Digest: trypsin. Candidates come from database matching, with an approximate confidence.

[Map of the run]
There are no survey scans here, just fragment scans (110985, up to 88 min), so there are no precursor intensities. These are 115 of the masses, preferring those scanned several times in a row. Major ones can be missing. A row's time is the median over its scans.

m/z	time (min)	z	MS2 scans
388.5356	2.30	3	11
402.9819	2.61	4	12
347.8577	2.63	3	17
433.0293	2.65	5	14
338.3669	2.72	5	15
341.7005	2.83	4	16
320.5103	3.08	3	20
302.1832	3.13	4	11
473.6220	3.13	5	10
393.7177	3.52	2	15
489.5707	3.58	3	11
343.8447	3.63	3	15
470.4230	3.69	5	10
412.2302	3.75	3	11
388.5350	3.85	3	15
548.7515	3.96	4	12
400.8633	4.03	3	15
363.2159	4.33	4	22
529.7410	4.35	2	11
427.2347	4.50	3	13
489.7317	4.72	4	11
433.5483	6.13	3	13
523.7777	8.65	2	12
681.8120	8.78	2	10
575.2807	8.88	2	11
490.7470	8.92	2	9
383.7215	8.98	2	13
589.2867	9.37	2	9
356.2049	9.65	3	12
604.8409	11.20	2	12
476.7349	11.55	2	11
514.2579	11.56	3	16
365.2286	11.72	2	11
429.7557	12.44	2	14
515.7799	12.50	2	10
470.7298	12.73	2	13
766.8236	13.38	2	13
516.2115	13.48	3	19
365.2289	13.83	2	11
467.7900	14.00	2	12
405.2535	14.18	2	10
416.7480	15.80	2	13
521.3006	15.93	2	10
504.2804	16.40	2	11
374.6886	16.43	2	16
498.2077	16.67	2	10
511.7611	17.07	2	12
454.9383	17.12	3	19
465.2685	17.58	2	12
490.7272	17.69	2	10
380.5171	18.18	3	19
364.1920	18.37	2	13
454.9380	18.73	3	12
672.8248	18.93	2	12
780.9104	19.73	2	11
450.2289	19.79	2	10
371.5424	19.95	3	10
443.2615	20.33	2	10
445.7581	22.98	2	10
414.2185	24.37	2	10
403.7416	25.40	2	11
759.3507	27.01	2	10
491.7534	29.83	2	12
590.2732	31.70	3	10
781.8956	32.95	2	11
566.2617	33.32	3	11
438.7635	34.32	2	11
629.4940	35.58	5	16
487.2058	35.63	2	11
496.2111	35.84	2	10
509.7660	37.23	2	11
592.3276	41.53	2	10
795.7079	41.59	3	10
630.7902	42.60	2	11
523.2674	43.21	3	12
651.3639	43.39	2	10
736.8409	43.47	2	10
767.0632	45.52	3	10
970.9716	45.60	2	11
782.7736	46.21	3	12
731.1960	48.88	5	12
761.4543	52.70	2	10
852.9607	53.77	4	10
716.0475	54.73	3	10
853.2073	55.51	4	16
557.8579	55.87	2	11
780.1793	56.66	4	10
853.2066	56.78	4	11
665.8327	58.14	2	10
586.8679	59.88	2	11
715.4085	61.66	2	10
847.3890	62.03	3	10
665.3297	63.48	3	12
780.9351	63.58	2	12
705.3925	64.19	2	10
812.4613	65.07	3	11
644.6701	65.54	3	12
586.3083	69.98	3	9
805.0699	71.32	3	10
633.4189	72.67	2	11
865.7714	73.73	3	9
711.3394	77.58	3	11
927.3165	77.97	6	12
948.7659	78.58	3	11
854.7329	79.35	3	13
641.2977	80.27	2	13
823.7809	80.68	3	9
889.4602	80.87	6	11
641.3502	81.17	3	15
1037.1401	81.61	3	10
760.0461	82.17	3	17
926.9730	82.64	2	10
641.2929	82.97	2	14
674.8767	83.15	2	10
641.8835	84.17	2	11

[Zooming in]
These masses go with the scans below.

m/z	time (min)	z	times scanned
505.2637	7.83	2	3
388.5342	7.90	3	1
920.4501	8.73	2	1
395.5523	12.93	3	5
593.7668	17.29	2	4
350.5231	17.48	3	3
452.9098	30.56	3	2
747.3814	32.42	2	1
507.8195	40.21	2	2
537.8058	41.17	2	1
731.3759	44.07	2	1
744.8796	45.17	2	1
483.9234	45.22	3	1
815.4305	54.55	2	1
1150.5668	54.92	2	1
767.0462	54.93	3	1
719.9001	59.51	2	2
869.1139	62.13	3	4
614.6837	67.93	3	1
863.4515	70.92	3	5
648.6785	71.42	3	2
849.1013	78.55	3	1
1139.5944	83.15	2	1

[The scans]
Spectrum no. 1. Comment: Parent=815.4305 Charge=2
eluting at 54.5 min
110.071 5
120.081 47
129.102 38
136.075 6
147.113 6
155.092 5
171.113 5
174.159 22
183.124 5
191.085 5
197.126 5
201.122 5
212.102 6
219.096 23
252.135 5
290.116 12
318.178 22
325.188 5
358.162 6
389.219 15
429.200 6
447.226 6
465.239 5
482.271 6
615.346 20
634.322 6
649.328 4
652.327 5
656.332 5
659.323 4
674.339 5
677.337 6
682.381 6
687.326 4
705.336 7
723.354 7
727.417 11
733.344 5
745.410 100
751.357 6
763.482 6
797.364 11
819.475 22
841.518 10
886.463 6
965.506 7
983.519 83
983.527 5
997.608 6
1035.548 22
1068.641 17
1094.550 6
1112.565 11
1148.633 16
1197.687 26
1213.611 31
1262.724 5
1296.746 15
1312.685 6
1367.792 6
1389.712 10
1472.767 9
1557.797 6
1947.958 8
Sequences that fit:
  LGFVTEPGFSLATYK (prob. 0.99)
Peak assignments:
120.081 → imm(F)
129.102 → y1-H2O
136.075 → imm(Y)
147.113 → y1
171.113 → b2
318.178 → b3
465.239 → y4-NH3
482.271 → y4
682.381 → y6
886.463 → y8
965.506 → y9-H2O
983.519 → y9
1094.550 → y10-H2O
1112.565 → y10
1213.611 → y11
1312.685 → y12

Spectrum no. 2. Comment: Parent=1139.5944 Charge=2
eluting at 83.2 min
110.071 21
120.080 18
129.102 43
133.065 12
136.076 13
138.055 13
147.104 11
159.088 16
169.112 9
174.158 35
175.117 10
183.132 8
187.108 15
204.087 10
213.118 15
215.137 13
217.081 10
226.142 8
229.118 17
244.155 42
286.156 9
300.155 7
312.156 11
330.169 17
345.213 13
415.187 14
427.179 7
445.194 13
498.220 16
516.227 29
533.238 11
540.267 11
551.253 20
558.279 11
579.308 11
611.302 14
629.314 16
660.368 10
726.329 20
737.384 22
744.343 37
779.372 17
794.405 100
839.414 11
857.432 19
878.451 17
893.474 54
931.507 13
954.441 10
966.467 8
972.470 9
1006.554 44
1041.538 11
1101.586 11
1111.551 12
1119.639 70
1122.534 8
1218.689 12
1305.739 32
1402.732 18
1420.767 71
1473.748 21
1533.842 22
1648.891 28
Sequences that fit:
  ADLDTLDIDSVLLVGGTSFTPK via the M+1 peak (prob. 0.99)
Peak assignments:
120.080 → imm(F)
129.102 → y1-H2O
187.108 → int. SV
215.137 → int. TL
217.081 → int. DT
229.118 → int. DL
300.155 → b3
312.156 → int. LDT-H2O
330.169 → int. LDT
345.213 → y3
415.187 → b4
445.194 → int. DLDT
498.220 → b5-H2O
516.227 → b5
579.308 → y5
611.302 → b6-H2O
629.314 → b6
726.329 → b7-H2O
737.384 → y7
744.343 → b7
794.405 → y8
839.414 → b8-H2O
857.432 → b8
893.474 → y9
954.441 → b9-H2O
1006.554 → y10
1119.639 → y11
1305.739 → y13
1420.767 → y14
1533.842 → y15
1648.891 → y16

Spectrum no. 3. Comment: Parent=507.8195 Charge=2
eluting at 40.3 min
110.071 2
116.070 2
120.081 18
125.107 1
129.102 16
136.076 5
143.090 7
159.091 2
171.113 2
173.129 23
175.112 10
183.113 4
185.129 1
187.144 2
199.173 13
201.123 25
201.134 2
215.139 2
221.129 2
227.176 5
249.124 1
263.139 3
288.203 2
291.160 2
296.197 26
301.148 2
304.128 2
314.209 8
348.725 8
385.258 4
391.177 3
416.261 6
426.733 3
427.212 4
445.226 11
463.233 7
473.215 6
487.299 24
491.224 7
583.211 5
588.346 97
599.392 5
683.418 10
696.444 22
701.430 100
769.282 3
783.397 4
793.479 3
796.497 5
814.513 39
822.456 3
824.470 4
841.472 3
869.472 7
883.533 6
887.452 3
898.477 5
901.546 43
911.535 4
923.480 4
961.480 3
Sequences that fit:
  LSILTAQLR (prob. 0.99)
Peak assignments:
173.129 → a2
183.113 → b2-H2O
187.144 → int. LT-CO
201.123 → b2
215.139 → int. LT
227.176 → int. IL
288.203 → y2
296.197 → b3-H2O
301.148 → int. TAQ
314.209 → b3
416.261 → y3
487.299 → y4
588.346 → y5
683.418 → y6-H2O
701.430 → y6
796.497 → y7-H2O
814.513 → y7
883.533 → y8-H2O
901.546 → y8

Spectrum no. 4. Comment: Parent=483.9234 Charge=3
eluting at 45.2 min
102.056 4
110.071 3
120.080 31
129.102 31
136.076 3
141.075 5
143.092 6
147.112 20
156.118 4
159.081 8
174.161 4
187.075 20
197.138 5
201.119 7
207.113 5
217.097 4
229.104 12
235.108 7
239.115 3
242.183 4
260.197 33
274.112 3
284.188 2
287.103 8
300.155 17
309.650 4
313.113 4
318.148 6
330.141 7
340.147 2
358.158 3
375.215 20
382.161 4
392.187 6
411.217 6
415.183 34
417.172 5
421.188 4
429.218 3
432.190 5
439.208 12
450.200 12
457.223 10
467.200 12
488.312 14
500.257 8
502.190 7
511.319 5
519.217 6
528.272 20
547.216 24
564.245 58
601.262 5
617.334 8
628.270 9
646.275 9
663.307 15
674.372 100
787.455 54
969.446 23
Sequences that fit:
  FSTNNVIGEIDIK (prob. 0.99)
Peak assignments:
102.056 → imm(E)
120.080 → imm(F)
129.102 → y1-H2O
147.112 → y1
207.113 → a2
217.097 → b2-H2O
235.108 → b2
260.197 → y2
300.155 → int. IGE
318.148 → b3-H2O
330.141 → int. TNN
358.158 → int. EID
415.183 → int. GEID
417.172 → int. STNN
432.190 → b4-H2O
450.200 → b4
488.312 → y4
547.216 → b5-NH3
564.245 → b5
646.275 → b6-NH3
663.307 → b6
674.372 → y6
787.455 → y7

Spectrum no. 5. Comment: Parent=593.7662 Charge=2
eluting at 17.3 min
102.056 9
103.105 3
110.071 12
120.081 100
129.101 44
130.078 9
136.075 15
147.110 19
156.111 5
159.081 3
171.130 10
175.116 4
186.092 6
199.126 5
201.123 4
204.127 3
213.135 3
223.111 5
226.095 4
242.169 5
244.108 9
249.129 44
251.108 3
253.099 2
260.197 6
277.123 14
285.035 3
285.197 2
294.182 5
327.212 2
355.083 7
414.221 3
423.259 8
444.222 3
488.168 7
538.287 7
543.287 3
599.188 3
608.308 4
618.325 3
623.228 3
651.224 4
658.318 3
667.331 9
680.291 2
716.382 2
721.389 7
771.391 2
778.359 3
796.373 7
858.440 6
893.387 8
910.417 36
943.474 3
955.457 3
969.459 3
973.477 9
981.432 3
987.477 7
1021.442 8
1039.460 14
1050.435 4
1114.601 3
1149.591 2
Sequences that fit:
  FENEEDYLK (prob. 0.99)
Peak assignments:
102.056 → imm(E)
120.081 → imm(F)
129.101 → y1-H2O
136.075 → imm(Y)
260.197 → y2
423.259 → y3
538.287 → y4
667.331 → y5
778.359 → y6-H2O
796.373 → y6
893.387 → y7-NH3
910.417 → y7
1021.442 → y8-H2O
1039.460 → y8
Likely interfering peptide: VVESLDVGPDR, charge 2, m/z 593.31; its peaks: y4 444.222, y5 543.287, y6 658.318, y9 987.477

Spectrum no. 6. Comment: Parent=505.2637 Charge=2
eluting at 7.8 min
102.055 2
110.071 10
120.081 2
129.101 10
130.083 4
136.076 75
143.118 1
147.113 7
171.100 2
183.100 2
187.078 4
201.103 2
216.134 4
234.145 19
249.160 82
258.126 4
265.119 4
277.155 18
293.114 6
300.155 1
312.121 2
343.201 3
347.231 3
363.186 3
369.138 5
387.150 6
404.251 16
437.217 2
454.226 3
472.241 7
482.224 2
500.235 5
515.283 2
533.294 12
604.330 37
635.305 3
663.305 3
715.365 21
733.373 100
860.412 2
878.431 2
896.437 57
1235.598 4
Sequences that fit:
  LYEAEGISK (prob. 0.99)
Peak assignments:
102.055 → imm(E)
129.101 → y1-H2O
136.076 → imm(Y)
147.113 → y1
216.134 → y2-H2O
234.145 → y2
249.160 → a2
265.119 → int. YE-CO
277.155 → b2
293.114 → int. YE
300.155 → int. EGI
347.231 → y3
387.150 → int. EAEG
404.251 → y4
515.283 → y5-H2O
533.294 → y5
604.330 → y6
635.305 → a6
663.305 → b6
715.365 → y7-H2O
733.373 → y7
878.431 → y8-H2O
896.437 → y8

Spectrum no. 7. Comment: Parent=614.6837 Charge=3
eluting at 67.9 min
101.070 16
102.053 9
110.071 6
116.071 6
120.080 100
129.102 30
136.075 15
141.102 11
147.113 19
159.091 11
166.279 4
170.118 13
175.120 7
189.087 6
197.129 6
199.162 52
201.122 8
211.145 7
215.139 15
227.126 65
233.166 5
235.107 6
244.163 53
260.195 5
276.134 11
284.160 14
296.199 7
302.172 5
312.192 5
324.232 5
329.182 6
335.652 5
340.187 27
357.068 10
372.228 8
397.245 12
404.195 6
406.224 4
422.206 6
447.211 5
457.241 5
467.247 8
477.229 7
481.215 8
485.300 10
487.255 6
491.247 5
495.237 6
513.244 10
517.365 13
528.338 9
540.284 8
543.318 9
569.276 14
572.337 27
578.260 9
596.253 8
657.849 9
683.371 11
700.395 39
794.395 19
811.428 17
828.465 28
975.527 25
Sequences that fit:
  LLTSLPEIFQQSIQPK (prob. 0.95)
Peak assignments:
101.070 → imm(Q)
120.080 → imm(F)
129.102 → y1-H2O
147.113 → y1
189.087 → int. TS
197.129 → int. LT-H2O
201.122 → int. SL
211.145 → int. LP
215.139 → int. LT
244.163 → y2
276.134 → int. FQ
284.160 → int. LTS-H2O
302.172 → int. LTS
329.182 → int. QSI
340.187 → int. LPE
372.228 → y3
397.245 → b4-H2O
406.224 → y7-NH3++
457.241 → int. QQSI
485.300 → y4
487.255 → int. PEIF
528.338 → b5
572.337 → y5
657.849 → y11++
683.371 → y6-NH3
700.395 → y6
811.428 → y7-NH3
828.465 → y7
975.527 → y8

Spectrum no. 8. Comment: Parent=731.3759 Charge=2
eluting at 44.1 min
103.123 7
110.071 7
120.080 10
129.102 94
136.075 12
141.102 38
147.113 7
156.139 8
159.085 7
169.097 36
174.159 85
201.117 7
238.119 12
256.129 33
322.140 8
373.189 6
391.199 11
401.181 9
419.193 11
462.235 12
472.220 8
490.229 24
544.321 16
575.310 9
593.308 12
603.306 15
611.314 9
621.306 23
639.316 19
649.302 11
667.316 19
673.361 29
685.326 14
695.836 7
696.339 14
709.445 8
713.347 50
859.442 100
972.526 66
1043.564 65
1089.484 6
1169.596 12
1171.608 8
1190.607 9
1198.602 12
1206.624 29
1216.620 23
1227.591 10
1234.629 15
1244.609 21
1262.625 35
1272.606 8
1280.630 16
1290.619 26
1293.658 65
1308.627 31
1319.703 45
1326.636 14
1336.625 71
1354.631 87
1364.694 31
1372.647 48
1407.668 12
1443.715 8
Sequences that fit:
  PASYAIWEQIQR (prob. 0.99)
Peak assignments:
136.075 → imm(Y)
141.102 → a2
169.097 → b2
238.119 → b3-H2O
256.129 → b3
322.140 → int. ASY
391.199 → a4
401.181 → b4-H2O
419.193 → b4
462.235 → a5
472.220 → b5-H2O
490.229 → b5
544.321 → y4
673.361 → y5
859.442 → y6
972.526 → y7
1043.564 → y8
1206.624 → y9
1293.658 → y10
1364.694 → y11

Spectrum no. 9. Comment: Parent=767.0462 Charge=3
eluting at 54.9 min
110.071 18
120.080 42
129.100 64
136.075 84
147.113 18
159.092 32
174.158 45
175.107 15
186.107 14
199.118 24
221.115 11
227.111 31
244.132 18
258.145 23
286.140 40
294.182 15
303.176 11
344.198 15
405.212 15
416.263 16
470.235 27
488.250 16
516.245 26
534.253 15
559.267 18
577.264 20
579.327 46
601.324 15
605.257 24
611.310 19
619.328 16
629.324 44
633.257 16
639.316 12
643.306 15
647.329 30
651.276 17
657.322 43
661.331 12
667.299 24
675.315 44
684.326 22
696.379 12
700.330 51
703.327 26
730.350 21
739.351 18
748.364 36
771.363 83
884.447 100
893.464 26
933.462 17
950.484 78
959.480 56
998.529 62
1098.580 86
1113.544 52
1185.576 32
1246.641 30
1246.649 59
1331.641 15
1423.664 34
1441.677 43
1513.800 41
Sequences that fit:
  APGYGLVVSDPEYGQWYLQR via the M+1 peak (prob. 0.90)
Peak assignments:
136.075 → imm(Y)
159.092 → imm(W)
303.176 → y2
405.212 → int. YLQ
416.263 → y3
488.250 → int. PGYGL
579.327 → y4
661.331 → y10-H2O++
748.364 → y5-NH3
771.363 → y12++
893.464 → y6
933.462 → y7-NH3
950.484 → y7
959.480 → b10
1113.544 → y8
1185.576 → b12

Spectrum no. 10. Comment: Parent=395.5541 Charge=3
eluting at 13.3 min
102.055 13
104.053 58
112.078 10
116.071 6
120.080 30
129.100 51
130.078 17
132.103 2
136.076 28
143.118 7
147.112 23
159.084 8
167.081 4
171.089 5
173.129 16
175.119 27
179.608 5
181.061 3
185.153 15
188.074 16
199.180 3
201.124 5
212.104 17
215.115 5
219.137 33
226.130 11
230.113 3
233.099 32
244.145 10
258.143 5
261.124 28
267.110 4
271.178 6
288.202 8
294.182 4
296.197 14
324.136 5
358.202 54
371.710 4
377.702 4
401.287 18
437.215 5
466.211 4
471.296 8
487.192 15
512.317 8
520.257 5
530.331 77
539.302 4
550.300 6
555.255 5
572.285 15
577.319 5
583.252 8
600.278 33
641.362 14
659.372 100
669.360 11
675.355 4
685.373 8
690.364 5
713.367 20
Sequences that fit:
  YGHELIIPNK via the M+1 peak (prob. 0.98)
Peak assignments:
102.055 → imm(E)
136.076 → imm(Y)
147.112 → y1
179.608 → y3++
358.202 → y3
471.296 → y4
487.192 → b4
572.285 → a5
600.278 → b5
713.367 → b6

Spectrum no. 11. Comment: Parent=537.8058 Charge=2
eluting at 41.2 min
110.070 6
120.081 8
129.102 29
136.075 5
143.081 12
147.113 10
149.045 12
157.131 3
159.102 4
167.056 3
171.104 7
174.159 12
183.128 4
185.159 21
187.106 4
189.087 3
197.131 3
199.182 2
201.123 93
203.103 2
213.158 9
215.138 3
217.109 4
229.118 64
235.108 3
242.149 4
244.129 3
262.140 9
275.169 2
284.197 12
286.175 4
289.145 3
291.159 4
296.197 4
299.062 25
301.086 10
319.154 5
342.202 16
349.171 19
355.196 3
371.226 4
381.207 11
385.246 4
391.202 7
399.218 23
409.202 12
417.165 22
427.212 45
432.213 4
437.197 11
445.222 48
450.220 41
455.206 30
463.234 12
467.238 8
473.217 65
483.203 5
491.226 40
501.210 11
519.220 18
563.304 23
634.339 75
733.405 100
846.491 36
Sequences that fit:
  DLIVAITSDK (prob. 0.99)
Peak assignments:
129.102 → y1-H2O
147.113 → y1
189.087 → int. TS
201.123 → a2
213.158 → int. IV
215.138 → int. IT
229.118 → b2
244.129 → y2-H2O
262.140 → y2
284.197 → int. IVA
286.175 → int. AIT
342.202 → b3
349.171 → y3
385.246 → int. VAIT
432.213 → y4-H2O
450.220 → y4
563.304 → y5
634.339 → y6
733.405 → y7
846.491 → y8

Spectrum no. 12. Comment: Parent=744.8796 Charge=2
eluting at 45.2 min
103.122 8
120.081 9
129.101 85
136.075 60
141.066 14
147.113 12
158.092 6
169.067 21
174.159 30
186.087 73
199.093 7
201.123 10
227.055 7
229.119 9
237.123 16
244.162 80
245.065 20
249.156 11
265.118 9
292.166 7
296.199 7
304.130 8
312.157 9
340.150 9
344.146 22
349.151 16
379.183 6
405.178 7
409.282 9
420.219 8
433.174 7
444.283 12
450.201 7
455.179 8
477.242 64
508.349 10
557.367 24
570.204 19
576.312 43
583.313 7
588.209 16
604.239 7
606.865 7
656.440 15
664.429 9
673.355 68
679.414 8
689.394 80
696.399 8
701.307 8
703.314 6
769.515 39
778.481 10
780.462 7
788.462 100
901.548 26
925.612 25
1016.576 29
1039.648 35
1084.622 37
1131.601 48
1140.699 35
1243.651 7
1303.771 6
Sequences that fit:
  EDIDDIVLVGGSTR (prob. 0.99)
Peak assignments:
158.092 → y1-NH3
340.150 → b3-H2O
344.146 → int. DID
420.219 → y4
455.179 → b4-H2O
477.242 → y5
570.204 → b5-H2O
576.312 → y6
588.209 → b5
689.394 → y7
701.307 → b6
788.462 → y8
901.548 → y9
1016.576 → y10
1131.601 → y11
Likely interfering peptide: ANYTNGVLVLTVPK, charge 2, m/z 744.92; its peaks: y1 147.113, b2 186.087, b3 349.151, y4 444.283, b4 450.201, y5 557.367, y7 769.515, y9 925.612, y10 1039.648, y11 1140.699, y12 1303.771

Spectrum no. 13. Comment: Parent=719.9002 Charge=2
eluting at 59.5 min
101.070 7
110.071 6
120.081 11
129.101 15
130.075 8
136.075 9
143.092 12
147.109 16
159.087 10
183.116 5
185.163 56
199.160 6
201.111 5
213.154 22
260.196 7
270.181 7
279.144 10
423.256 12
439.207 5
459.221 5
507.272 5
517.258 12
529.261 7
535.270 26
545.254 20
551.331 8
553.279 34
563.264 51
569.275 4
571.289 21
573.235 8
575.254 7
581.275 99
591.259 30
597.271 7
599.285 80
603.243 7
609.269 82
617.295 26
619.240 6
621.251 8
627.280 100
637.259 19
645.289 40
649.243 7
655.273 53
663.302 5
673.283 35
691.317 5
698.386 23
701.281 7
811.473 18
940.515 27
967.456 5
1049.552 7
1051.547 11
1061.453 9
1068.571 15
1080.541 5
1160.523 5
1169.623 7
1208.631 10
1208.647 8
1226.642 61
Sequences that fit:
  VLGTQELFQYLK (prob. 0.99)
Peak assignments:
101.070 → imm(Q)
120.081 → imm(F)
129.101 → y1-H2O
136.075 → imm(Y)
185.163 → a2
260.196 → y2
270.181 → b3
423.256 → y3
698.386 → y5
811.473 → y6
940.515 → y7
1051.547 → y8-NH3
1068.571 → y8
1169.623 → y9
1208.631 → y10-H2O
1226.642 → y10

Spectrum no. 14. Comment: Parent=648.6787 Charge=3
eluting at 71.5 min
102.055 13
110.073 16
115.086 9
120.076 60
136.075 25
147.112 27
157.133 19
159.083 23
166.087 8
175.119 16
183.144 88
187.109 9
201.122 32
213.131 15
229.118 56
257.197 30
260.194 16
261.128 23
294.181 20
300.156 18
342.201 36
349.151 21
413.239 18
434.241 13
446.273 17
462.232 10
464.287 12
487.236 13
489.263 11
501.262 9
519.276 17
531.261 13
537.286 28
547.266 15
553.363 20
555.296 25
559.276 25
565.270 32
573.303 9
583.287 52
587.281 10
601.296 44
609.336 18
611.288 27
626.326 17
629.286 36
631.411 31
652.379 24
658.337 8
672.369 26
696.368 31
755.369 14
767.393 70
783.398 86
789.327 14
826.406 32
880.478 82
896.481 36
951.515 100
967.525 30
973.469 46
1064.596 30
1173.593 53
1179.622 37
Sequences that fit:
  PIFSNIVSLFAEHNDLK (prob. 0.90)
Peak assignments:
102.055 → imm(E)
110.073 → imm(H)
147.112 → y1
260.194 → y2
487.236 → y8++
489.263 → y4
626.326 → y5
672.369 → b6
755.369 → y6
826.406 → y7
973.469 → y8
1173.593 → y10

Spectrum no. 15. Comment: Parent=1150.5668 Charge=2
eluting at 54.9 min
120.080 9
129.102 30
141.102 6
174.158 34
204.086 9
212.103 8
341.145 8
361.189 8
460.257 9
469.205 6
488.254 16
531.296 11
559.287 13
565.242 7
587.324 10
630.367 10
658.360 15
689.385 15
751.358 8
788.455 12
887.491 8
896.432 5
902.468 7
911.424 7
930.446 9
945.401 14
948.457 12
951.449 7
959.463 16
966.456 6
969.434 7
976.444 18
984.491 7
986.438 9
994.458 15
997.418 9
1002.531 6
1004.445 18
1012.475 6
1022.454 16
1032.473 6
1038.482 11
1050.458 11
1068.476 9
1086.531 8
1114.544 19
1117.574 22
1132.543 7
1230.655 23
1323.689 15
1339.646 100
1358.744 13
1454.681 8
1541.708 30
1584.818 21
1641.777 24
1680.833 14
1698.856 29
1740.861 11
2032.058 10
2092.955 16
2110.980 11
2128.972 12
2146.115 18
Sequences that fit:
  APGYGLVVSDPEYGQWYLQR via the M+2 peak (prob. 0.90)
Peak assignments:
141.102 → a2
531.296 → a6
559.287 → b6
630.367 → a7
658.360 → b7
1339.646 → y10
1454.681 → y11
1541.708 → y12

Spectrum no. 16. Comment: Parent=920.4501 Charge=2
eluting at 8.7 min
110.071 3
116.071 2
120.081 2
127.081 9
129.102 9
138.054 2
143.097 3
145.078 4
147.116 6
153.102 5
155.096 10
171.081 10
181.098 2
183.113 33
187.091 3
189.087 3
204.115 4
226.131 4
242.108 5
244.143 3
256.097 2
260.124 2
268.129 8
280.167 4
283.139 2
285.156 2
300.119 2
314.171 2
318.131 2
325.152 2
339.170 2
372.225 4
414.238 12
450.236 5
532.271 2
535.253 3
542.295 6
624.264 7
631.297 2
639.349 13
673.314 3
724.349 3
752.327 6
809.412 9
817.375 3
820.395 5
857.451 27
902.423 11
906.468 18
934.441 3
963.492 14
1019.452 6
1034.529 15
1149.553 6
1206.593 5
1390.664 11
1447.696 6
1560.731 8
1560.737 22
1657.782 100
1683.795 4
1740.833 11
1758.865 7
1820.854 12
Sequences that fit:
  VGPPGSNGNPGPP(+15.99)GPPGPSGK (prob. 0.40)
  none of these (prob. 0.60)
Peak assignments:
129.102 → a2
542.295 → y6
639.349 → y7
809.412 → y9
906.468 → y10
934.441 → b11
963.492 → y11
1683.795 → y19
1740.833 → y20

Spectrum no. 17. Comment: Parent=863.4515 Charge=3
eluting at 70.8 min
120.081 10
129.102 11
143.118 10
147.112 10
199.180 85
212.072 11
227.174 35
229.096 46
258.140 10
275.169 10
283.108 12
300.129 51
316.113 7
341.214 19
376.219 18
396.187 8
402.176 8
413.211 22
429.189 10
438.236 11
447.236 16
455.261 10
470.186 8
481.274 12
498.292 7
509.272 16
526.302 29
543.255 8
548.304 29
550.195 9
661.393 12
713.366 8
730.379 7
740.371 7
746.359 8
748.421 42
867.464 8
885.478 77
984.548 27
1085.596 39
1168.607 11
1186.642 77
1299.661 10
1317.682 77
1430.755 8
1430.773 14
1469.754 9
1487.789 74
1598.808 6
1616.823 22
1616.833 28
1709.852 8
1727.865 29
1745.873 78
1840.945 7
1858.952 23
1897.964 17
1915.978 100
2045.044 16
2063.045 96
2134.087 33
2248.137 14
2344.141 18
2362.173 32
Sequences that fit:
  IINNAFGIEEGLMTTVHSITATQK (prob. 0.99)
Peak assignments:
120.081 → imm(F)
129.102 → y1-H2O
147.112 → y1
199.180 → a2
227.174 → b2
275.169 → y2
300.129 → int. NNA
316.113 → int. EEG
341.214 → b3
376.219 → y3
413.211 → int. INNA
438.236 → b4-NH3
455.261 → b4
509.272 → b5-NH3
526.302 → b5
548.304 → y5
661.393 → y6
713.366 → b7-NH3
748.421 → y7
867.464 → y8-H2O
885.478 → y8
984.548 → y9
1085.596 → y10
1186.642 → y11
1299.661 → y12-H2O
1317.682 → y12
1430.773 → y13
1487.789 → y14
1598.808 → y15-H2O
1616.833 → y15
1727.865 → y16-H2O
1745.873 → y16
1858.952 → y17
1897.964 → y18-H2O
1915.978 → y18
2045.044 → y19-H2O
2063.045 → y19
2134.087 → y20
2248.137 → y21
2344.141 → y22-H2O
2362.173 → y22

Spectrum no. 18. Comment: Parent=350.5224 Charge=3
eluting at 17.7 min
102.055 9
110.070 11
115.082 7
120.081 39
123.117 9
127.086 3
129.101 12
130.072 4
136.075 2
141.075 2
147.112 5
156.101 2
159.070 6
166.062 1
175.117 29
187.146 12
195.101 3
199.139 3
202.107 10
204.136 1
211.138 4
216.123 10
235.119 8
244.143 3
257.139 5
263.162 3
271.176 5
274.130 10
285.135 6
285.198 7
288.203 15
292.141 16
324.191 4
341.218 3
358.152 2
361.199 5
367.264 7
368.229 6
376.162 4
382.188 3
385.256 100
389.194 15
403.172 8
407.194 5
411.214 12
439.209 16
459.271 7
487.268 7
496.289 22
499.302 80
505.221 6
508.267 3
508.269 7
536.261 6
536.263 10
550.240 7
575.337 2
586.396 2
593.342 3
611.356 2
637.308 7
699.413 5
Sequences that fit:
  GPHFPEPLR (prob. 0.99)
Peak assignments:
102.055 → imm(E)
110.070 → imm(H)
120.081 → imm(F)
127.086 → a2
175.117 → y1
235.119 → int. PH
257.139 → int. HF-CO
271.176 → y2-NH3
274.130 → b3-H2O
285.135 → int. HF
288.203 → y2
292.141 → b3
368.229 → y3-NH3
382.188 → int. PHF
385.256 → y3
411.214 → a4
439.209 → b4
496.289 → y4-H2O
508.267 → a5
536.263 → b5
593.342 → y5-H2O
611.356 → y5

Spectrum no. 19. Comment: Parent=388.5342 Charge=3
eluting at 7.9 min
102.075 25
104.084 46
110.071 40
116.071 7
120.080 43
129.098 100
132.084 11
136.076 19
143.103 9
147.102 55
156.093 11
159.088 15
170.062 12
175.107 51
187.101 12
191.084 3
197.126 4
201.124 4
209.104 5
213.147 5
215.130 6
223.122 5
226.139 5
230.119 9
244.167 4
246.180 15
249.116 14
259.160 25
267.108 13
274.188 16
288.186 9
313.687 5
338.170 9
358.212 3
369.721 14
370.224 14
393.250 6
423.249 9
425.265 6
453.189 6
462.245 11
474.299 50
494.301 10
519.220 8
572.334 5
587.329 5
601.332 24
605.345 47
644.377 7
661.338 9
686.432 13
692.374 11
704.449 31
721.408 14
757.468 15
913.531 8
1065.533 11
Sequences that fit:
  NM(+15.99)GTHITFVK (prob. 0.90)
Peak assignments:
110.071 → imm(H)
120.080 → imm(F)
197.126 → y3++
246.180 → y2
393.250 → y3
423.249 → y7++
494.301 → y4

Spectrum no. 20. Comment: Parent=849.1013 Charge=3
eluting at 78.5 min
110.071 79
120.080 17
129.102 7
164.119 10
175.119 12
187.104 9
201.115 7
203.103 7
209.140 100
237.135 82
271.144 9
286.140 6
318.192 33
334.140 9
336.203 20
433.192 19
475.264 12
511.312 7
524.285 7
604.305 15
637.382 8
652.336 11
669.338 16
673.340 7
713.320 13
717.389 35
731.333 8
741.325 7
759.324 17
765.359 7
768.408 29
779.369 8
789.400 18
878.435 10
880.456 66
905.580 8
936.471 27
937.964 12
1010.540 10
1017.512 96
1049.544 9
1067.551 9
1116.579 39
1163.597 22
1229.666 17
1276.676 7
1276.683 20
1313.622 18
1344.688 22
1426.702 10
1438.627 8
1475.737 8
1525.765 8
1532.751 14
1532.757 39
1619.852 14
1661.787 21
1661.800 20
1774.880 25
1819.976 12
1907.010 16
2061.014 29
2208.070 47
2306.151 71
Sequences that fit:
  MTKLEDHLEGIINIFHQYSVR via the M+2 peak (prob. 0.90)
Peak assignments:
110.071 → imm(H)
120.080 → imm(F)
175.119 → y1
524.285 → y4
652.336 → y5
789.400 → y6
936.471 → y7
937.964 → b16-NH3++
1049.544 → y8
1163.597 → y9
1276.676 → y10

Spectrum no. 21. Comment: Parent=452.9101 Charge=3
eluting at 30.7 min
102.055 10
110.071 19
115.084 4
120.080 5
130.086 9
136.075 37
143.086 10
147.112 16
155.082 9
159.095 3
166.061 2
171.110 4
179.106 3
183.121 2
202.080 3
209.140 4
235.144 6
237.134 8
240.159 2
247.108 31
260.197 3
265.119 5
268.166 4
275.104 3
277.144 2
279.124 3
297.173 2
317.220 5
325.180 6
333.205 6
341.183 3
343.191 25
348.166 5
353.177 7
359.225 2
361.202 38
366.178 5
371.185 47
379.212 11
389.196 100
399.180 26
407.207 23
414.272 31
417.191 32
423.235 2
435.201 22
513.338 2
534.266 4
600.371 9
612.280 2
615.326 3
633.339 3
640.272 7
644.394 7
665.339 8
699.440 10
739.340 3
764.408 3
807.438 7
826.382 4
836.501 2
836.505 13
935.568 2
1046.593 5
Sequences that fit:
  EYEVHVSVPGIK (prob. 0.99)
Peak assignments:
102.055 → a1
110.071 → imm(H)
130.086 → y1-NH3
136.075 → imm(Y)
147.112 → y1
260.197 → y2
265.119 → a2
268.166 → int. PGI
275.104 → b2-H2O
317.220 → y3
341.183 → int. SVPG
348.166 → int. EVH-H2O
366.178 → int. EVH
414.272 → y4
423.235 → int. VHVS
513.338 → y5
600.371 → y6
640.272 → b5-H2O
699.440 → y7
739.340 → b6-H2O
826.382 → b7-H2O
836.501 → y8
935.568 → y9
1046.593 → y10-H2O

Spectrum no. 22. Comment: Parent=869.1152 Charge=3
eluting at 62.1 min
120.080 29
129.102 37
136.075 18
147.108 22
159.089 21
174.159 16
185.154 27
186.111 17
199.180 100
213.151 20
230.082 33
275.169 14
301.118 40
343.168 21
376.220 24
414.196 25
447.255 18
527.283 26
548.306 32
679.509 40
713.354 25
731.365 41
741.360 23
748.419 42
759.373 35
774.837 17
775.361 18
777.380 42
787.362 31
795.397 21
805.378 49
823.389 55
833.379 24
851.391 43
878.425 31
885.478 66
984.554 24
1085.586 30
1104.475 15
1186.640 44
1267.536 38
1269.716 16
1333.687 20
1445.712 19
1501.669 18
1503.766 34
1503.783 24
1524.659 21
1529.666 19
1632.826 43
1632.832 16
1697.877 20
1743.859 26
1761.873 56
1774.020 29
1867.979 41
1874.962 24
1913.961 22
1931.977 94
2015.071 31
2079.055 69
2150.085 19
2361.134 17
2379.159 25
Sequences that fit:
  IIN(+0.98)NAFGIEEGLM(+15.99)TTVHSITATQK (prob. 0.45)
  IINN(+0.98)AFGIEEGLM(+15.99)TTVHSITATQK (prob. 0.40)
  IINNAFGIEEGLM(+15.99)TTVHSITATQK via the M+1 peak (prob. 0.15)
Peak assignments for the first candidate:
120.080 → imm(F)
129.102 → y1-H2O
199.180 → a2
275.169 → y2
376.220 → y3
414.196 → int. IN(+0.98)NA
447.255 → y4
527.283 → b5
548.306 → y5
713.354 → b7-H2O
731.365 → b7
748.419 → y7
885.478 → y8
984.554 → y9
1085.586 → y10
1186.640 → y11
1333.687 → y12
1503.783 → y14
1632.826 → y15
1697.877 → y16-CH4SO
1743.859 → y16-H2O
1761.873 → y16
1867.979 → y18-CH4SO
1874.962 → y17
1913.961 → y18-H2O
1931.977 → y18
2079.055 → y19
2150.085 → y20
2361.134 → y22-H2O
2379.159 → y22

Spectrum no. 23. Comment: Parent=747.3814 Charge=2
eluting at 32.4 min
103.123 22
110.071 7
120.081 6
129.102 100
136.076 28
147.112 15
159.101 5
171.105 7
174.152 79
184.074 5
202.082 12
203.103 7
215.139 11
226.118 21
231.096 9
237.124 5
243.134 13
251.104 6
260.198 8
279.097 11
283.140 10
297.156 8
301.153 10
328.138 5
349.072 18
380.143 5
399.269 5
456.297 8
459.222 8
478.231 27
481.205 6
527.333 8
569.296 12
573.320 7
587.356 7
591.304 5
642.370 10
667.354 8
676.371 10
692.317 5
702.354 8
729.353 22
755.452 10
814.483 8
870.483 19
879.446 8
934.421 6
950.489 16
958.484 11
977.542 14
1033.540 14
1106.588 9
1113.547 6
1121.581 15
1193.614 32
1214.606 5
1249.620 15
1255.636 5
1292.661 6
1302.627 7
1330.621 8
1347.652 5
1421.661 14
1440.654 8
Sequences that fit:
  NSVSEYNINNVIK (prob. 0.99)
Peak assignments:
129.102 → y1-H2O
136.076 → imm(Y)
147.112 → y1
184.074 → b2-H2O
202.082 → b2
260.198 → y2
283.140 → b3-H2O
301.153 → b3
380.143 → int. SEY
587.356 → y5
814.483 → y7
977.542 → y8
1106.588 → y9
1193.614 → y10
1292.661 → y11
1330.621 → b12-NH3
1347.652 → b12

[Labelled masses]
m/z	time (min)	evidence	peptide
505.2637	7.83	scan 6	LYEAEGISK
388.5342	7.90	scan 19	NM(+15.99)GTHITFVK
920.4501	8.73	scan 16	VGPPGSNGNPGPP(+15.99)GPPGPSGK (only a guess)
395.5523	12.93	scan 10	YGHELIIPNK via the M+1 peak
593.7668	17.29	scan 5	FENEEDYLK
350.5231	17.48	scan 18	GPHFPEPLR
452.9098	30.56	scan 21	EYEVHVSVPGIK
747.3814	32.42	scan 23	NSVSEYNINNVIK
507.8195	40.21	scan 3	LSILTAQLR
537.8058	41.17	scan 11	DLIVAITSDK
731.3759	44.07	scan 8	PASYAIWEQIQR
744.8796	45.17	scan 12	EDIDDIVLVGGSTR
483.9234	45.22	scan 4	FSTNNVIGEIDIK
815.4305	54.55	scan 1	LGFVTEPGFSLATYK
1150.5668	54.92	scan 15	APGYGLVVSDPEYGQWYLQR via the M+2 peak
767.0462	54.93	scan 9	APGYGLVVSDPEYGQWYLQR via the M+1 peak
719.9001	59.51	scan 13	VLGTQELFQYLK
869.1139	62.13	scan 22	IIN(+0.98)NAFGIEEGLM(+15.99)TTVHSITATQK (modification uncertain)
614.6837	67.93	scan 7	LLTSLPEIFQQSIQPK
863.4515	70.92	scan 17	IINNAFGIEEGLMTTVHSITATQK
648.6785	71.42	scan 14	PIFSNIVSLFAEHNDLK
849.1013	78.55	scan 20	MTKLEDHLEGIINIFHQYSVR via the M+2 peak
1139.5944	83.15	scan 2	ADLDTLDIDSVLLVGGTSFTPK via the M+1 peak